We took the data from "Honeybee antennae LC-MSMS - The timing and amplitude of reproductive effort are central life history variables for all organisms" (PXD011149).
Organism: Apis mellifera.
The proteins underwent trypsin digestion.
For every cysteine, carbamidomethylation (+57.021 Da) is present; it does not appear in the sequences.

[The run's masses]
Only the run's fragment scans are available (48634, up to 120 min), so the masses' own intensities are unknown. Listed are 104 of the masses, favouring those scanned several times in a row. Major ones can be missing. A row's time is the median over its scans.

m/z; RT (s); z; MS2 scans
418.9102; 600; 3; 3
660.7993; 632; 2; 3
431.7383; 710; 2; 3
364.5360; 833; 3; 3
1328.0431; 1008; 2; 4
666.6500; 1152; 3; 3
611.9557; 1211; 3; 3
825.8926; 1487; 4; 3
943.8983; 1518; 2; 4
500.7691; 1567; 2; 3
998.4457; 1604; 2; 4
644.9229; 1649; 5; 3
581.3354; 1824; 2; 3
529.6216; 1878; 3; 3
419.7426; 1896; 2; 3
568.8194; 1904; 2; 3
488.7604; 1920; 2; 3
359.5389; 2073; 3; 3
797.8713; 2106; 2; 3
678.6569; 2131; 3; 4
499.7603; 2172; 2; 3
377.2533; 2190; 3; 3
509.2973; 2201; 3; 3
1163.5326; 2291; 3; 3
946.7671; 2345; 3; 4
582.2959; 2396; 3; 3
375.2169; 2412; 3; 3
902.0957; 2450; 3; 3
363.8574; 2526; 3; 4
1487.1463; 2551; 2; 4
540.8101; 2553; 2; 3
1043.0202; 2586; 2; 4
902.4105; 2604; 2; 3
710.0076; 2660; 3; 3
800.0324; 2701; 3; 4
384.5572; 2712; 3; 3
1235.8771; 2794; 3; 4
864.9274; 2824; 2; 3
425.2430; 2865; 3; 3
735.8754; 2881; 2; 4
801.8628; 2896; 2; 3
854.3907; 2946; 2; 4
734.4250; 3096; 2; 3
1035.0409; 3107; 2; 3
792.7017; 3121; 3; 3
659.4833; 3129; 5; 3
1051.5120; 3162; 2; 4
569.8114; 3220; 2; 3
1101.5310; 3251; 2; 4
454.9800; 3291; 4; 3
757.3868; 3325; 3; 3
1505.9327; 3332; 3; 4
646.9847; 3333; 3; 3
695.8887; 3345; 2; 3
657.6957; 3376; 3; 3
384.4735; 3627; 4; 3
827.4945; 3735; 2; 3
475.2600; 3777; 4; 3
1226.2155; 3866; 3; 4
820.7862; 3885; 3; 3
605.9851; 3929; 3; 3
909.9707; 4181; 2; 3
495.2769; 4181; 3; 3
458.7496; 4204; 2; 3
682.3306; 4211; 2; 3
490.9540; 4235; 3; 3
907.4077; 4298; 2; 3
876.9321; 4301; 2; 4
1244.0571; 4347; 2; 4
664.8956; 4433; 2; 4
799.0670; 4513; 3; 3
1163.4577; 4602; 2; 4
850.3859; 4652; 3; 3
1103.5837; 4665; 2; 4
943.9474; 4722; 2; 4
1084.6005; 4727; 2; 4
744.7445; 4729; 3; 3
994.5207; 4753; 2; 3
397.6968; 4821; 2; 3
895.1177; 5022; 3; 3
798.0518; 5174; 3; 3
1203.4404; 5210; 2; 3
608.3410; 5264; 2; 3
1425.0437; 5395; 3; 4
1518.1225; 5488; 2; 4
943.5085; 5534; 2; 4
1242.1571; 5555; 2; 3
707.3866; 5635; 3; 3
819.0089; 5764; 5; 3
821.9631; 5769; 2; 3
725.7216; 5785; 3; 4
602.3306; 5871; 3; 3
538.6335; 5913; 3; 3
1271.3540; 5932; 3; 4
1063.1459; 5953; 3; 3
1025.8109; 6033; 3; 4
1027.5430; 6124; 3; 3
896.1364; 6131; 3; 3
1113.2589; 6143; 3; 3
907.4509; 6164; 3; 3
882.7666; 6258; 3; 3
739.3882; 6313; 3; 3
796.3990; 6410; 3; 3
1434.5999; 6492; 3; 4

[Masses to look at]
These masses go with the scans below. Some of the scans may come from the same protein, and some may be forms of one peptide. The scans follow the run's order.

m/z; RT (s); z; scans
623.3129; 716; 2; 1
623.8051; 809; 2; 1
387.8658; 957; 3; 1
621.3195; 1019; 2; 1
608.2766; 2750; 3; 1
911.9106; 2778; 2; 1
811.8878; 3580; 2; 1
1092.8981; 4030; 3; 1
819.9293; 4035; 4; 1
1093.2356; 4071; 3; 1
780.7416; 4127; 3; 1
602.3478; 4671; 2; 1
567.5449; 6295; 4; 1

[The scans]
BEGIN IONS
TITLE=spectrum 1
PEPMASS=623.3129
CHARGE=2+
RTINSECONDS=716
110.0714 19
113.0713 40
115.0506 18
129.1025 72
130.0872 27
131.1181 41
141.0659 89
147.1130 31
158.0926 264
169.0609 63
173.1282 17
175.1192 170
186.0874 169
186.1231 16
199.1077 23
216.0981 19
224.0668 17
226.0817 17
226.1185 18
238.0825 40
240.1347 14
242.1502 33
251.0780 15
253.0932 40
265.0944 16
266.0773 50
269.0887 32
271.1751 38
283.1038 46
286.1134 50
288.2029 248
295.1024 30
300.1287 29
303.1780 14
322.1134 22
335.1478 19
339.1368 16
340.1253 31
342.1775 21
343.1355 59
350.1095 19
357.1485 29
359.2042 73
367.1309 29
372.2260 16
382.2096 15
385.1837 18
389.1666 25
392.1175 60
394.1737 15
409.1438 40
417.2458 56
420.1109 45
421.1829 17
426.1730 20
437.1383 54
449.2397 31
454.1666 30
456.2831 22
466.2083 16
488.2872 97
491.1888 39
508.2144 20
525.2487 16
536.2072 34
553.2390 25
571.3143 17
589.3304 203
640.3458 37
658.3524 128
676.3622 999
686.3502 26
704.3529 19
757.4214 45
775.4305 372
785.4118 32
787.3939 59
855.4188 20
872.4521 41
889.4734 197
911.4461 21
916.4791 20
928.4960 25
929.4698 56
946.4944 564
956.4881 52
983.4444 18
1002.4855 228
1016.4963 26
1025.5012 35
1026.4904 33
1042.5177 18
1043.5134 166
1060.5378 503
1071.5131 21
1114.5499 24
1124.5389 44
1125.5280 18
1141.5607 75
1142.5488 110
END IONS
First choice: NANGNVSTAELR
Reliability: secure, 99%
Interpreted peaks: 158.0926 [a2]; 169.0609 [b2-NH3]; 175.1192 [y1]; 186.0874 [b2]; 271.1751 [y2-NH3]; 283.1038 [b3-NH3]; 286.1134 [int. NGN]; 288.2029 [y2]; 300.1287 [b3]; 340.1253 [b4-NH3]; 357.1485 [b4]; 385.1837 [int. NGNV]; 389.1666 [int. STAE]; 417.2458 [y3]; 454.1666 [b5-NH3]; 488.2872 [y4]; 553.2390 [b6-NH3]; 571.3143 [y5-H2O]; 589.3304 [y5]; 658.3524 [y6-H2O]; 676.3622 [y6]; 757.4214 [y7-H2O]; 775.4305 [y7]; 872.4521 [y8-NH3]; 889.4734 [y8]; 929.4698 [y9-NH3]; 946.4944 [y9]; 1042.5177 [y10-H2O]; 1043.5134 [y10-NH3]; 1060.5378 [y10]; 1071.5131 [b11]; 1114.5499 [y11-NH3]

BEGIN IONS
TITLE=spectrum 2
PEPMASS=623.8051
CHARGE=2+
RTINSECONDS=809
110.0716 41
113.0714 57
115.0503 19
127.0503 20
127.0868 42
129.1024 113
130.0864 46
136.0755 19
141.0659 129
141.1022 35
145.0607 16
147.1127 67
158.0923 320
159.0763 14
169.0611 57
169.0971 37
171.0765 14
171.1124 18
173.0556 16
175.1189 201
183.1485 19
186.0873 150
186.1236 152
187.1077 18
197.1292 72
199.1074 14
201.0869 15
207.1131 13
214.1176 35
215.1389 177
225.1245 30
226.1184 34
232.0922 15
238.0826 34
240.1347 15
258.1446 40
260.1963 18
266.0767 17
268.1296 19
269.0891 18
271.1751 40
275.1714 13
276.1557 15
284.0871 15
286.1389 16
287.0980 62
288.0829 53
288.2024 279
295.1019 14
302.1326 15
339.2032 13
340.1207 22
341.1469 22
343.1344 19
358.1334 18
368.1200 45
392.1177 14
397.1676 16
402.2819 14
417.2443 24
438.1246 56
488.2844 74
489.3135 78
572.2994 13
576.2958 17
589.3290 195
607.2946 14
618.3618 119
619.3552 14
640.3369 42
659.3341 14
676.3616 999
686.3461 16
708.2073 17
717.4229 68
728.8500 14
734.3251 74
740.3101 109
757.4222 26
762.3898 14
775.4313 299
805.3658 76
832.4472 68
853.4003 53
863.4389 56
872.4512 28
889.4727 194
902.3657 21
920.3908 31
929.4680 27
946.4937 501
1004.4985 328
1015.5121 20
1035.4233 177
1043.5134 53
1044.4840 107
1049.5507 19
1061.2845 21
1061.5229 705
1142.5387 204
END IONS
Compared with scan 1, this peptide measures about 0.98 Da heavier. Shared peaks include scan 1's y2, y3, y4, y5, y6, y7, y8 and y9. Moved by the same mass: that scan's b4 to 358.1334, y10 to 1061.5229.
First choice: NAN[Deamidated]GNVSTAELR
Reliability: secure, 99%
Interpreted peaks: 145.0607 [int. N[Deamidated]G-CO]; 158.0923 [a2]; 169.0611 [b2-NH3]; 169.0971 [int. VS-H2O]; 173.0556 [int. N[Deamidated]G]; 175.1189 [y1]; 186.0873 [b2]; 186.1236 [int. NV-CO]; 187.1077 [int. VS]; 201.0869 [int. AE]; 214.1176 [int. NV]; 271.1751 [y2-NH3]; 284.0871 [b3-NH3]; 287.0980 [int. N[Deamidated]GN]; 288.2024 [y2]; 302.1326 [int. TAE]; 340.1207 [b4-H2O]; 358.1334 [b4]; 417.2443 [y3]; 488.2844 [y4]; 572.2994 [y5-NH3]; 589.3290 [y5]; 659.3341 [y6-NH3]; 676.3616 [y6]; 757.4222 [y7-H2O]; 775.4313 [y7]; 872.4512 [y8-NH3]; 889.4727 [y8]; 929.4680 [y9-NH3]; 946.4937 [y9]; 1043.5134 [y10-H2O]; 1061.5229 [y10]

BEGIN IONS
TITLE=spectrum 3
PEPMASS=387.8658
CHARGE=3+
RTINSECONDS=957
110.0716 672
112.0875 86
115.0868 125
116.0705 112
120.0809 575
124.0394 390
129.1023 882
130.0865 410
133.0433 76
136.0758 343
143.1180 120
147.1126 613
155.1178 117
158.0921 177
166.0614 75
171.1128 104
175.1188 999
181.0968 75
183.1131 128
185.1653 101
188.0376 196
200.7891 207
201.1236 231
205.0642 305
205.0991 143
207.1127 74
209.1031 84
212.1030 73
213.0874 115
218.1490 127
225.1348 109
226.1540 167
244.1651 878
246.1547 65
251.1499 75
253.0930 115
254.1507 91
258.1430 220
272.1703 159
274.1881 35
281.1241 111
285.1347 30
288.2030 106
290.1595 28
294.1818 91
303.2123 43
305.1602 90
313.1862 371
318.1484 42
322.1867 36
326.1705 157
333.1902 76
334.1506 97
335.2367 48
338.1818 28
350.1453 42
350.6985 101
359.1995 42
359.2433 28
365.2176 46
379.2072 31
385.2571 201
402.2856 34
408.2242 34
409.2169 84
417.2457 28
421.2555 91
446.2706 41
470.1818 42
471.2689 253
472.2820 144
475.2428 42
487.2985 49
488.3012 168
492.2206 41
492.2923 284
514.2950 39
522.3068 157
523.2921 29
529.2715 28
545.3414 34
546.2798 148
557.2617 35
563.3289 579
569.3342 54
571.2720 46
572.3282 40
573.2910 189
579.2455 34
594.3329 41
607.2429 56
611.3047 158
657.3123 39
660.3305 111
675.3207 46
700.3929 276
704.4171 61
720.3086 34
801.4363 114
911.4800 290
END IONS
First choice: TMQTHAAVFR
Reliability: secure, 99%
Interpreted peaks: 110.0716 [H immonium]; 112.0875 [R-NH3 immonium]; 120.0809 [F immonium]; 158.0921 [y1-NH3]; 175.1188 [y1]; 205.0991 [a2]; 305.1602 [y2-NH3]; 322.1867 [y2]; 350.6985 [y6^2]; 379.2072 [int. HAAV]; 421.2555 [y3]; 492.2923 [y4]; 563.3289 [y5]; 700.3929 [y6]; 801.4363 [y7]; 911.4800 [y8-H2O]

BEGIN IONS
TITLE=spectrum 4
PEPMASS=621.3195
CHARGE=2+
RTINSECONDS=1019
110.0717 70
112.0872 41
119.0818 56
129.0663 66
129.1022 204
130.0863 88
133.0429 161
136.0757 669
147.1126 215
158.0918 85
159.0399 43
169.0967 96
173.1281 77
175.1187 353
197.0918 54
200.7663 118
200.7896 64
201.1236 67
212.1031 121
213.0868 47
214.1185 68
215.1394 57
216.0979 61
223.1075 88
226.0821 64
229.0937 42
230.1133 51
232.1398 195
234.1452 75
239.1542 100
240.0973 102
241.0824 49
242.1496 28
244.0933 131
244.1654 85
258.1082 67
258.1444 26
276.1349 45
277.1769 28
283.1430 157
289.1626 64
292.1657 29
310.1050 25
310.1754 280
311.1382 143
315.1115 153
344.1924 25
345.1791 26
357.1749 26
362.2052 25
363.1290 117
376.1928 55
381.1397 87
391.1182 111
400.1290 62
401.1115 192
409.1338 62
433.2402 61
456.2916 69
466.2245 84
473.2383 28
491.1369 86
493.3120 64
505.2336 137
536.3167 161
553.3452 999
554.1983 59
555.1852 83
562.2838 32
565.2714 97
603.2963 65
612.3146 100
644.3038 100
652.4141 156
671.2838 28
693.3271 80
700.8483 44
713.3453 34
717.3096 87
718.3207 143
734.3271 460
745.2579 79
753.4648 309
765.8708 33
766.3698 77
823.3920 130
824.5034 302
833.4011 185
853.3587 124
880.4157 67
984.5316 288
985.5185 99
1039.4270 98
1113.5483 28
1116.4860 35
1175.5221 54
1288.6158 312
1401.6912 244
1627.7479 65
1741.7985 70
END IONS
First choice: QECATVPPAIR
Reliability: secure, 99%
Interpreted peaks: 112.0872 [R-NH3 immonium]; 133.0429 [C(cam) immonium]; 158.0918 [y1-NH3]; 175.1187 [y1]; 230.1133 [a2]; 240.0973 [b2-H2O]; 241.0824 [b2-NH3]; 258.1082 [b2]; 277.1769 [y5^2]; 400.1290 [b3-H2O]; 401.1115 [b3-NH3]; 456.2916 [y4]; 536.3167 [y5-NH3]; 553.3452 [y5]; 612.3146 [prec-H2O^2]; 652.4141 [y6]; 671.2838 [b6-H2O]; 753.4648 [y7]; 824.5034 [y8]; 984.5316 [y9]

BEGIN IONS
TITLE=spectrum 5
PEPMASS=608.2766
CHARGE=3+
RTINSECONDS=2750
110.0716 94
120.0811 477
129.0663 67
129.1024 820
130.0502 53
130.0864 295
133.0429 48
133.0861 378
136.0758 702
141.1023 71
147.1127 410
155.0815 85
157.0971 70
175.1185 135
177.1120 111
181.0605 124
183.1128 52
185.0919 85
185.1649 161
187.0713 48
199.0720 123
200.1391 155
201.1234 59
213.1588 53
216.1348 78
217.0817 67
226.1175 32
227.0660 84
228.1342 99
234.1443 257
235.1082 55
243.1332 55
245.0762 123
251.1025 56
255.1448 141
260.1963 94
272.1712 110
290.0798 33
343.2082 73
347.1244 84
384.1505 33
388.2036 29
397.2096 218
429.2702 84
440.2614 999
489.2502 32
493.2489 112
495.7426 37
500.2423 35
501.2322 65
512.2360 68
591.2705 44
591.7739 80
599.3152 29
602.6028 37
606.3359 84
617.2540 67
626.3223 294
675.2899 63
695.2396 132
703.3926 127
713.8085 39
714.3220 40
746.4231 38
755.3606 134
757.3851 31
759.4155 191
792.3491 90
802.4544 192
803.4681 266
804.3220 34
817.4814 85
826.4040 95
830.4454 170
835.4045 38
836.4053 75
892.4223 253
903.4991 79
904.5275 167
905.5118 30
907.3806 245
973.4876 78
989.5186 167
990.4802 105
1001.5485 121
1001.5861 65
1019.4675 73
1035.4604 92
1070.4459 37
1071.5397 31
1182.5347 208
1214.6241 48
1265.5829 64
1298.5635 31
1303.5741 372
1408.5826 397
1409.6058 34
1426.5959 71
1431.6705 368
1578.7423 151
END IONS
First choice: EDFKDRIDEYDYSK
Reliability: secure, 99%
Interpreted peaks: 120.0811 [F immonium]; 129.1024 [y1-H2O]; 130.0864 [y1-NH3]; 136.0758 [Y immonium]; 147.1127 [y1]; 216.1348 [y2-H2O]; 217.0817 [a2]; 227.0660 [b2-H2O]; 234.1443 [y2]; 245.0762 [b2]; 397.2096 [y3]; 500.2423 [int. DRID]; 501.2322 [b8-H2O^2]; 512.2360 [y4]; 602.6028 [prec-NH3^3]; 617.2540 [b5-H2O]; 675.2899 [y5]; 713.8085 [b11^2]; 1019.4675 [b8]; 1303.5741 [y10]; 1408.5826 [b11-H2O]; 1426.5959 [b11]; 1431.6705 [y11]; 1578.7423 [y12]

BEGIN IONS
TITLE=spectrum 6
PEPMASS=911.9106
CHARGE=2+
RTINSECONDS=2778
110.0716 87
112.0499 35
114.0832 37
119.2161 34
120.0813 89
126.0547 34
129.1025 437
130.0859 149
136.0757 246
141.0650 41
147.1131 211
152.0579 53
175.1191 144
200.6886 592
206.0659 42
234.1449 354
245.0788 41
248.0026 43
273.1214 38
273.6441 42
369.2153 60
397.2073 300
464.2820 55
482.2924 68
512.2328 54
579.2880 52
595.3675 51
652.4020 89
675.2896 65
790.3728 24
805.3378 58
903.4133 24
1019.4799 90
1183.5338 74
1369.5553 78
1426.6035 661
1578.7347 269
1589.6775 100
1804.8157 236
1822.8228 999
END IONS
Same neutral mass as scan 5, at another charge and at about the same time. The peaks in common include scan 5's b8, b11, y1, y2, y3, y4, y5 and y12.
First choice: EDFKDRIDEYDYSK
Reliability: secure, 99%
Interpreted peaks: 120.0813 [F immonium]; 129.1025 [y1-H2O]; 130.0859 [y1-NH3]; 136.0757 [Y immonium]; 147.1131 [y1]; 234.1449 [y2]; 245.0788 [b2]; 397.2073 [y3]; 512.2328 [y4]; 675.2896 [y5]; 903.4133 [prec-NH3^2]; 1019.4799 [b8]; 1426.6035 [b11]; 1578.7347 [y12]; 1589.6775 [b12]; 1822.8228 [prec]

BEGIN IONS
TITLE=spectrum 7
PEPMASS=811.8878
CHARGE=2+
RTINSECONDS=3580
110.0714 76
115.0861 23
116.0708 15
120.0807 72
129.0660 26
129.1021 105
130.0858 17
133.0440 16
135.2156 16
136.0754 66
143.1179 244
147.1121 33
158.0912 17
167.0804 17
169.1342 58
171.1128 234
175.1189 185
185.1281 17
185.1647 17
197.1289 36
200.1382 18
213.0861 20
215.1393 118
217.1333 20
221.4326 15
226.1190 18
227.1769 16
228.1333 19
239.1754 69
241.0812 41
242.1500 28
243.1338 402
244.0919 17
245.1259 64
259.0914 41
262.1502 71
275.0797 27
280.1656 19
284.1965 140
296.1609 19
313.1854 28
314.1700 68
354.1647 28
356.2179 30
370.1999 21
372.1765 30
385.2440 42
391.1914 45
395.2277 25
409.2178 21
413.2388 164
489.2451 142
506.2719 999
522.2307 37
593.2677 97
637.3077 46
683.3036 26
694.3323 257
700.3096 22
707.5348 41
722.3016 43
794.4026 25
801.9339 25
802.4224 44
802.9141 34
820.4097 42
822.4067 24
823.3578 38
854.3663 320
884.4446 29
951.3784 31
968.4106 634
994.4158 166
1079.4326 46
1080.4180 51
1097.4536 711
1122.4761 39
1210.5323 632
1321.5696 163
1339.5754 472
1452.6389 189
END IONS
First choice: AVIELENCGMPFSR
Reliability: secure, 99%
Interpreted peaks: 120.0807 [F immonium]; 133.0440 [C(cam) immonium]; 143.1179 [a2]; 158.0912 [y1-NH3]; 171.1128 [b2]; 175.1189 [y1]; 215.1393 [int. IE-CO]; 243.1338 [int. IE]; 244.0919 [int. EN]; 245.1259 [y2-NH3]; 262.1502 [y2]; 275.0797 [int. NC]; 284.1965 [b3]; 354.1647 [int. ELE-H2O]; 356.2179 [int. IEL]; 372.1765 [int. ELE]; 385.2440 [a4]; 395.2277 [b4-H2O]; 409.2178 [y3]; 413.2388 [b4]; 489.2451 [y4-NH3]; 506.2719 [y4]; 637.3077 [y5]; 694.3323 [y6]; 854.3663 [y7]; 951.3784 [y8-NH3]; 968.4106 [y8]; 1079.4326 [y9-H2O]; 1080.4180 [y9-NH3]; 1097.4536 [y9]; 1210.5323 [y10]; 1321.5696 [y11-H2O]; 1339.5754 [y11]

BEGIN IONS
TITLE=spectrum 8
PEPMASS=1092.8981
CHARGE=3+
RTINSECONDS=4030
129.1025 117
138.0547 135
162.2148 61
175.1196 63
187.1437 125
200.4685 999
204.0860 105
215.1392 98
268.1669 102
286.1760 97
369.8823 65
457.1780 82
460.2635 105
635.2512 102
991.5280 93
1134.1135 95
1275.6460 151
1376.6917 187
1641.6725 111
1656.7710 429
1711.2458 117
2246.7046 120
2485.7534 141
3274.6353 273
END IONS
First choice: TIAAENKPGETIGPLKPNAGEESVANLDWVR
Reliability: uncertain, 60%
Interpreted peaks: 175.1196 [y1]; 187.1437 [a2]; 215.1392 [b2]; 268.1669 [b3-H2O]; 286.1760 [b3]; 460.2635 [y3]; 1656.7710 [y15]

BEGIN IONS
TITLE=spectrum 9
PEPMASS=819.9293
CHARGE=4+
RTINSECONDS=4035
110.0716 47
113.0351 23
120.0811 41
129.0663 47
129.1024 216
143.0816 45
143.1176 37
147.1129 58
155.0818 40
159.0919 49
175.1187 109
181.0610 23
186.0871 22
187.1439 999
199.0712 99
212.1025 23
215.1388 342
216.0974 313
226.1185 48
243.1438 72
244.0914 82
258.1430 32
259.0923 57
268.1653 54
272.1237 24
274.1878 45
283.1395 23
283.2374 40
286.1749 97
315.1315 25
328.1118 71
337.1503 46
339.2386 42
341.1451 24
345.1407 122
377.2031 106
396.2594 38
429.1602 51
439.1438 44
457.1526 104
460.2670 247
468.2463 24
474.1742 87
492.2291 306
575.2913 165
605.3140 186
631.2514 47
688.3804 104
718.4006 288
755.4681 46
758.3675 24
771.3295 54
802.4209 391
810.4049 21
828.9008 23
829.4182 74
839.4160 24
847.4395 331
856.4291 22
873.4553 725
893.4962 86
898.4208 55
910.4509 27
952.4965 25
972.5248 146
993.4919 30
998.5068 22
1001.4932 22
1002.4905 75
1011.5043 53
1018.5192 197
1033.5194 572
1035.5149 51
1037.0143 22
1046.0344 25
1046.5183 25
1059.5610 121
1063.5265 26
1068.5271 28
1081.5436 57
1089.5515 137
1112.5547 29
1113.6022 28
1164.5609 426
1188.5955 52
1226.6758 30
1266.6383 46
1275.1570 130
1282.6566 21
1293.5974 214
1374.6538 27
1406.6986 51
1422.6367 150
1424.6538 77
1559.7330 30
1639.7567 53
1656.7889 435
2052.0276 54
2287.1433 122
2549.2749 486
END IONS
First choice: TIAAENKPGETIGPLKPNAGEESVANLDWVR
Reliability: secure, 99%
Interpreted peaks: 129.0663 [int. AG]; 143.0816 [int. AA]; 155.0818 [int. PG]; 159.0919 [W immonium]; 175.1187 [y1]; 186.0871 [int. NA]; 187.1439 [a2]; 212.1025 [int. PN]; 215.1388 [b2]; 216.0974 [int. EN-CO]; 243.1438 [int. NK]; 244.0914 [int. EN]; 258.1430 [int. SVA]; 259.0923 [int. EE]; 268.1653 [b3-H2O]; 272.1237 [int. AAE]; 274.1878 [y2]; 283.1395 [int. PNA]; 286.1749 [b3]; 315.1315 [int. AEN]; 339.2386 [int. PLK]; 396.2594 [int. GPLK]; 460.2670 [y3]; 468.2463 [b5-H2O]; 575.2913 [y4]; 688.3804 [y5]; 802.4209 [y6]; 828.9008 [y15^2]; 856.4291 [y7-NH3]; 873.4553 [y7]; 972.5248 [y8]; 993.4919 [b10-H2O]; 1011.5043 [b10]; 1059.5610 [y9]; 1112.5547 [b11]; 1188.5955 [y10]; 1266.6383 [y24-NH3^2]; 1275.1570 [y24^2]; 1282.6566 [b13]; 1374.6538 [y12]; 1559.7330 [y14]; 1639.7567 [y15-NH3]; 1656.7889 [y15]; 2052.0276 [y19]; 2287.1433 [b23-H2O]; 2549.2749 [y24]

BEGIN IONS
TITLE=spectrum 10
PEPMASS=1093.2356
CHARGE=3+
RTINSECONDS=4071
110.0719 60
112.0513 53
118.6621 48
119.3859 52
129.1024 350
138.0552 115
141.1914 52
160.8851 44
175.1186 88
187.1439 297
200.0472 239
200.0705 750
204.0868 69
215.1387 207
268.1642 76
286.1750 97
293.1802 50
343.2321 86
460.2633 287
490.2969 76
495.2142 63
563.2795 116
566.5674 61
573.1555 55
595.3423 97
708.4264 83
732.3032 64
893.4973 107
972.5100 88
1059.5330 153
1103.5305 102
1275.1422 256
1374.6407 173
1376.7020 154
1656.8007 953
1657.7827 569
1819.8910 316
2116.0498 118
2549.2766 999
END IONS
First choice: TIAAENKPGETIGPLKPNAGEESVANLDWVR selected as M+1
Reliability: probable, 90%
Interpreted peaks: 175.1186 [y1]; 187.1439 [a2]; 215.1387 [b2]; 268.1642 [b3-H2O]; 286.1750 [b3]; 460.2633 [y3]; 972.5100 [y8]; 1059.5330 [y9]; 1275.1422 [y24^2]; 1374.6407 [y12]; 1656.8007 [y15]; 2549.2766 [y24]

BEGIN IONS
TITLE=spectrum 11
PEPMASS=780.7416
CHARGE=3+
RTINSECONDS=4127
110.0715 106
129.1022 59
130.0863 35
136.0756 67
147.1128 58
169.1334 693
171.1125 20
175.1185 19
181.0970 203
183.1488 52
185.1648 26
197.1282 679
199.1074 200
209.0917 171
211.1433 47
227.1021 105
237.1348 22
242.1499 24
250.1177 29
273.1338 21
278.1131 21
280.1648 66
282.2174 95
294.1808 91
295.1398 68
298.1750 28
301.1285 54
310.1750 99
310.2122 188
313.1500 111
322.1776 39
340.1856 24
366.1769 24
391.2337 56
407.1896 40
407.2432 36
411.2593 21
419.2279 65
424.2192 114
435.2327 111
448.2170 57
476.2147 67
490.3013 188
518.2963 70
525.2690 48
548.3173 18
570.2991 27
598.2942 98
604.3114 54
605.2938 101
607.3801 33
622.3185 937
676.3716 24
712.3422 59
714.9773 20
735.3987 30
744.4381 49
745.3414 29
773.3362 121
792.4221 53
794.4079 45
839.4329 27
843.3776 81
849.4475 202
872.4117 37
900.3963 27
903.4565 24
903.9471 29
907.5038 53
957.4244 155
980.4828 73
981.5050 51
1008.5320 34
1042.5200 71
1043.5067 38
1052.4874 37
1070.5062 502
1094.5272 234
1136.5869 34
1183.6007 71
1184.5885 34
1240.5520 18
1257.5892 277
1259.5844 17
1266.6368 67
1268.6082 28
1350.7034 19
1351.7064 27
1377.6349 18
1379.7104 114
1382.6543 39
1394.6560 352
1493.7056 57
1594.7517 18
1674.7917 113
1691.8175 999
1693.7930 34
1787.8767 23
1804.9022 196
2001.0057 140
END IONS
First choice: EPIPVIPTVHYNMGGIPTNYK
Reliability: secure, 99%
Interpreted peaks: 110.0715 [H immonium]; 129.1022 [y1-H2O]; 130.0863 [y1-NH3]; 136.0756 [Y immonium]; 147.1128 [y1]; 169.1334 [int. PV-CO]; 171.1125 [int. GI]; 183.1488 [int. PI-CO]; 197.1282 [int. PV]; 199.1074 [a2]; 209.0917 [b2-H2O]; 211.1433 [int. PI]; 227.1021 [b2]; 237.1348 [int. VH]; 250.1177 [int. YN-CO]; 273.1338 [int. HY-CO]; 278.1131 [int. YN]; 280.1648 [int. PTV-H2O]; 295.1398 [int. PTN-H2O]; 298.1750 [int. PTV]; 301.1285 [int. HY]; 310.1750 [y2]; 310.2122 [int. IPV]; 313.1500 [int. PTN]; 322.1776 [b3-H2O]; 340.1856 [b3]; 407.1896 [y3-NH3]; 411.2593 [int. VIPT]; 419.2279 [b4-H2O]; 424.2192 [y3]; 435.2327 [int. PTVH]; 476.2147 [int. PTNY]; 518.2963 [b5-H2O]; 525.2690 [y4]; 598.2942 [int. PTVHY]; 604.3114 [y5-H2O]; 605.2938 [y5-NH3]; 607.3801 [int. PVIPTV]; 622.3185 [y5]; 712.3422 [int. PTVHYN]; 735.3987 [y6]; 792.4221 [y7]; 794.4079 [b15-H2O^2]; 849.4475 [y8]; 980.4828 [y9]; 1094.5272 [y10]; 1240.5520 [y11-NH3]; 1257.5892 [y11]; 1377.6349 [y12-NH3]; 1394.6560 [y12]; 1493.7056 [y13]; 1594.7517 [y14]; 1674.7917 [y15-NH3]; 1691.8175 [y15]; 1787.8767 [y16-NH3]; 1804.9022 [y16]; 2001.0057 [y18]

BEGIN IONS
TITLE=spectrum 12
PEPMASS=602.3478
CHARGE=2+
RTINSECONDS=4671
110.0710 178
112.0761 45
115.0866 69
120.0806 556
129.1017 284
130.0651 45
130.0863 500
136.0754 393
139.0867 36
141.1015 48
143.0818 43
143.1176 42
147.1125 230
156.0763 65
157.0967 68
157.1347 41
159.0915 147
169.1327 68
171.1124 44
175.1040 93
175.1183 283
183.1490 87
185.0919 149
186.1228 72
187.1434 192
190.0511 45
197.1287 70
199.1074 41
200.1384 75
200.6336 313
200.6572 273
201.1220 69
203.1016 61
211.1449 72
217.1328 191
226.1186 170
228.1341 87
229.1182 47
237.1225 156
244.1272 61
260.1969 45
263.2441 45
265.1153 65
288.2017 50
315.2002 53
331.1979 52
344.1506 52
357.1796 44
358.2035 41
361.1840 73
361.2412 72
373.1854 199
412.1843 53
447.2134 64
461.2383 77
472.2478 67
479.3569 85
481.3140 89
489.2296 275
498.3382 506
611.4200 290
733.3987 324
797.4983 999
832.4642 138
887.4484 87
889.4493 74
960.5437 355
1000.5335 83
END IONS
First choice: AATYWLPLIR
Reliability: secure, 99%
Interpreted peaks: 115.0866 [a2]; 136.0754 [Y immonium]; 143.0818 [b2]; 159.0915 [W immonium]; 175.1183 [y1]; 226.1186 [b3-H2O]; 244.1272 [b3]; 288.2017 [y2]; 481.3140 [y4-NH3]; 498.3382 [y4]; 611.4200 [y5]; 797.4983 [y6]

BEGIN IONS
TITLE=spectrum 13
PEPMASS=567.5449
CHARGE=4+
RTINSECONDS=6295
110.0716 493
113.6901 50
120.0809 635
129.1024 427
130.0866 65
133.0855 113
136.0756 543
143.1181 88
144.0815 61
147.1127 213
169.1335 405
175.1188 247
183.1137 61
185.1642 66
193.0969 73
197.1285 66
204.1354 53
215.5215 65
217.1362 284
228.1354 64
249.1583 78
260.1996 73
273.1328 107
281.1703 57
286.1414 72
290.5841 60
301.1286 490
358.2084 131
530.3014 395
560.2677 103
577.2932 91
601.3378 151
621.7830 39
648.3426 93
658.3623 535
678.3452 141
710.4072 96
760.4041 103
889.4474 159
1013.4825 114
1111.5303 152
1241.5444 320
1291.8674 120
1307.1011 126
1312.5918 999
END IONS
First choice: HYPLVDHTYDAVVVGAGGAGLR
Reliability: probable, 90%
Interpreted peaks: 110.0716 [H immonium]; 136.0756 [Y immonium]; 175.1188 [y1]; 228.1354 [int. VGA]; 273.1328 [a2]; 286.1414 [int. DAV]; 301.1286 [b2]; 530.3014 [y6]; 601.3378 [y7]; 658.3623 [y8]; 1241.5444 [b10]; 1312.5918 [b11]

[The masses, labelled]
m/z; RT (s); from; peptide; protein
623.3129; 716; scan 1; NANGNVSTAELR; Succinate dehydrogenase [ubiquinone] flavoprotein subunit, mitochondrial (A0A7M7R990)
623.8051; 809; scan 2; NAN[Deamidated]GNVSTAELR; Succinate dehydrogenase [ubiquinone] flavoprotein subunit, mitochondrial (A0A7M7R990)
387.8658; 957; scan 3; TMQTHAAVFR; Succinate dehydrogenase [ubiquinone] flavoprotein subunit, mitochondrial (A0A7M7R990)
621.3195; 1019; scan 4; QECATVPPAIR; Succinate dehydrogenase [ubiquinone] flavoprotein subunit, mitochondrial (A0A7M7R990)
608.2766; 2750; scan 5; EDFKDRIDEYDYSK; Succinate dehydrogenase [ubiquinone] flavoprotein subunit, mitochondrial (A0A7M7R990)
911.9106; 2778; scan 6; EDFKDRIDEYDYSK; Succinate dehydrogenase [ubiquinone] flavoprotein subunit, mitochondrial (A0A7M7R990)
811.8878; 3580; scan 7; AVIELENCGMPFSR; Succinate dehydrogenase [ubiquinone] flavoprotein subunit, mitochondrial (A0A7M7R990)
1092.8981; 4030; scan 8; TIAAENKPGETIGPLKPNAGEESVANLDWVR (uncertain); Succinate dehydrogenase [ubiquinone] flavoprotein subunit, mitochondrial (A0A7M7R990), if the peptide is right
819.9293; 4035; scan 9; TIAAENKPGETIGPLKPNAGEESVANLDWVR; Succinate dehydrogenase [ubiquinone] flavoprotein subunit, mitochondrial (A0A7M7R990)
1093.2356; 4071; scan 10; TIAAENKPGETIGPLKPNAGEESVANLDWVR selected as M+1; Succinate dehydrogenase [ubiquinone] flavoprotein subunit, mitochondrial (A0A7M7R990)
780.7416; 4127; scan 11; EPIPVIPTVHYNMGGIPTNYK; Succinate dehydrogenase [ubiquinone] flavoprotein subunit, mitochondrial (A0A7M7R990)
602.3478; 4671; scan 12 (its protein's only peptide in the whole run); AATYWLPLIR; Mitochondrial Rho GTPase (A0A7M7MQM0) (rests on one peptide)
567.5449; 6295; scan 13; HYPLVDHTYDAVVVGAGGAGLR; Succinate dehydrogenase [ubiquinone] flavoprotein subunit, mitochondrial (A0A7M7R990)

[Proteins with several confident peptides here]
- Scans 1, 2, 3, 4, 5, 6, 7, 9, 10, 11 and 13: 8 peptides of Succinate dehydrogenase [ubiquinone] flavoprotein subunit, mitochondrial (LOC550667, A0A7M7R990). These scans cover residues 51-72, 146-159, 395-415, 467-509, 515-524, 592-605 and 649-659 of its 661 residues. Scan 8 may belong here too.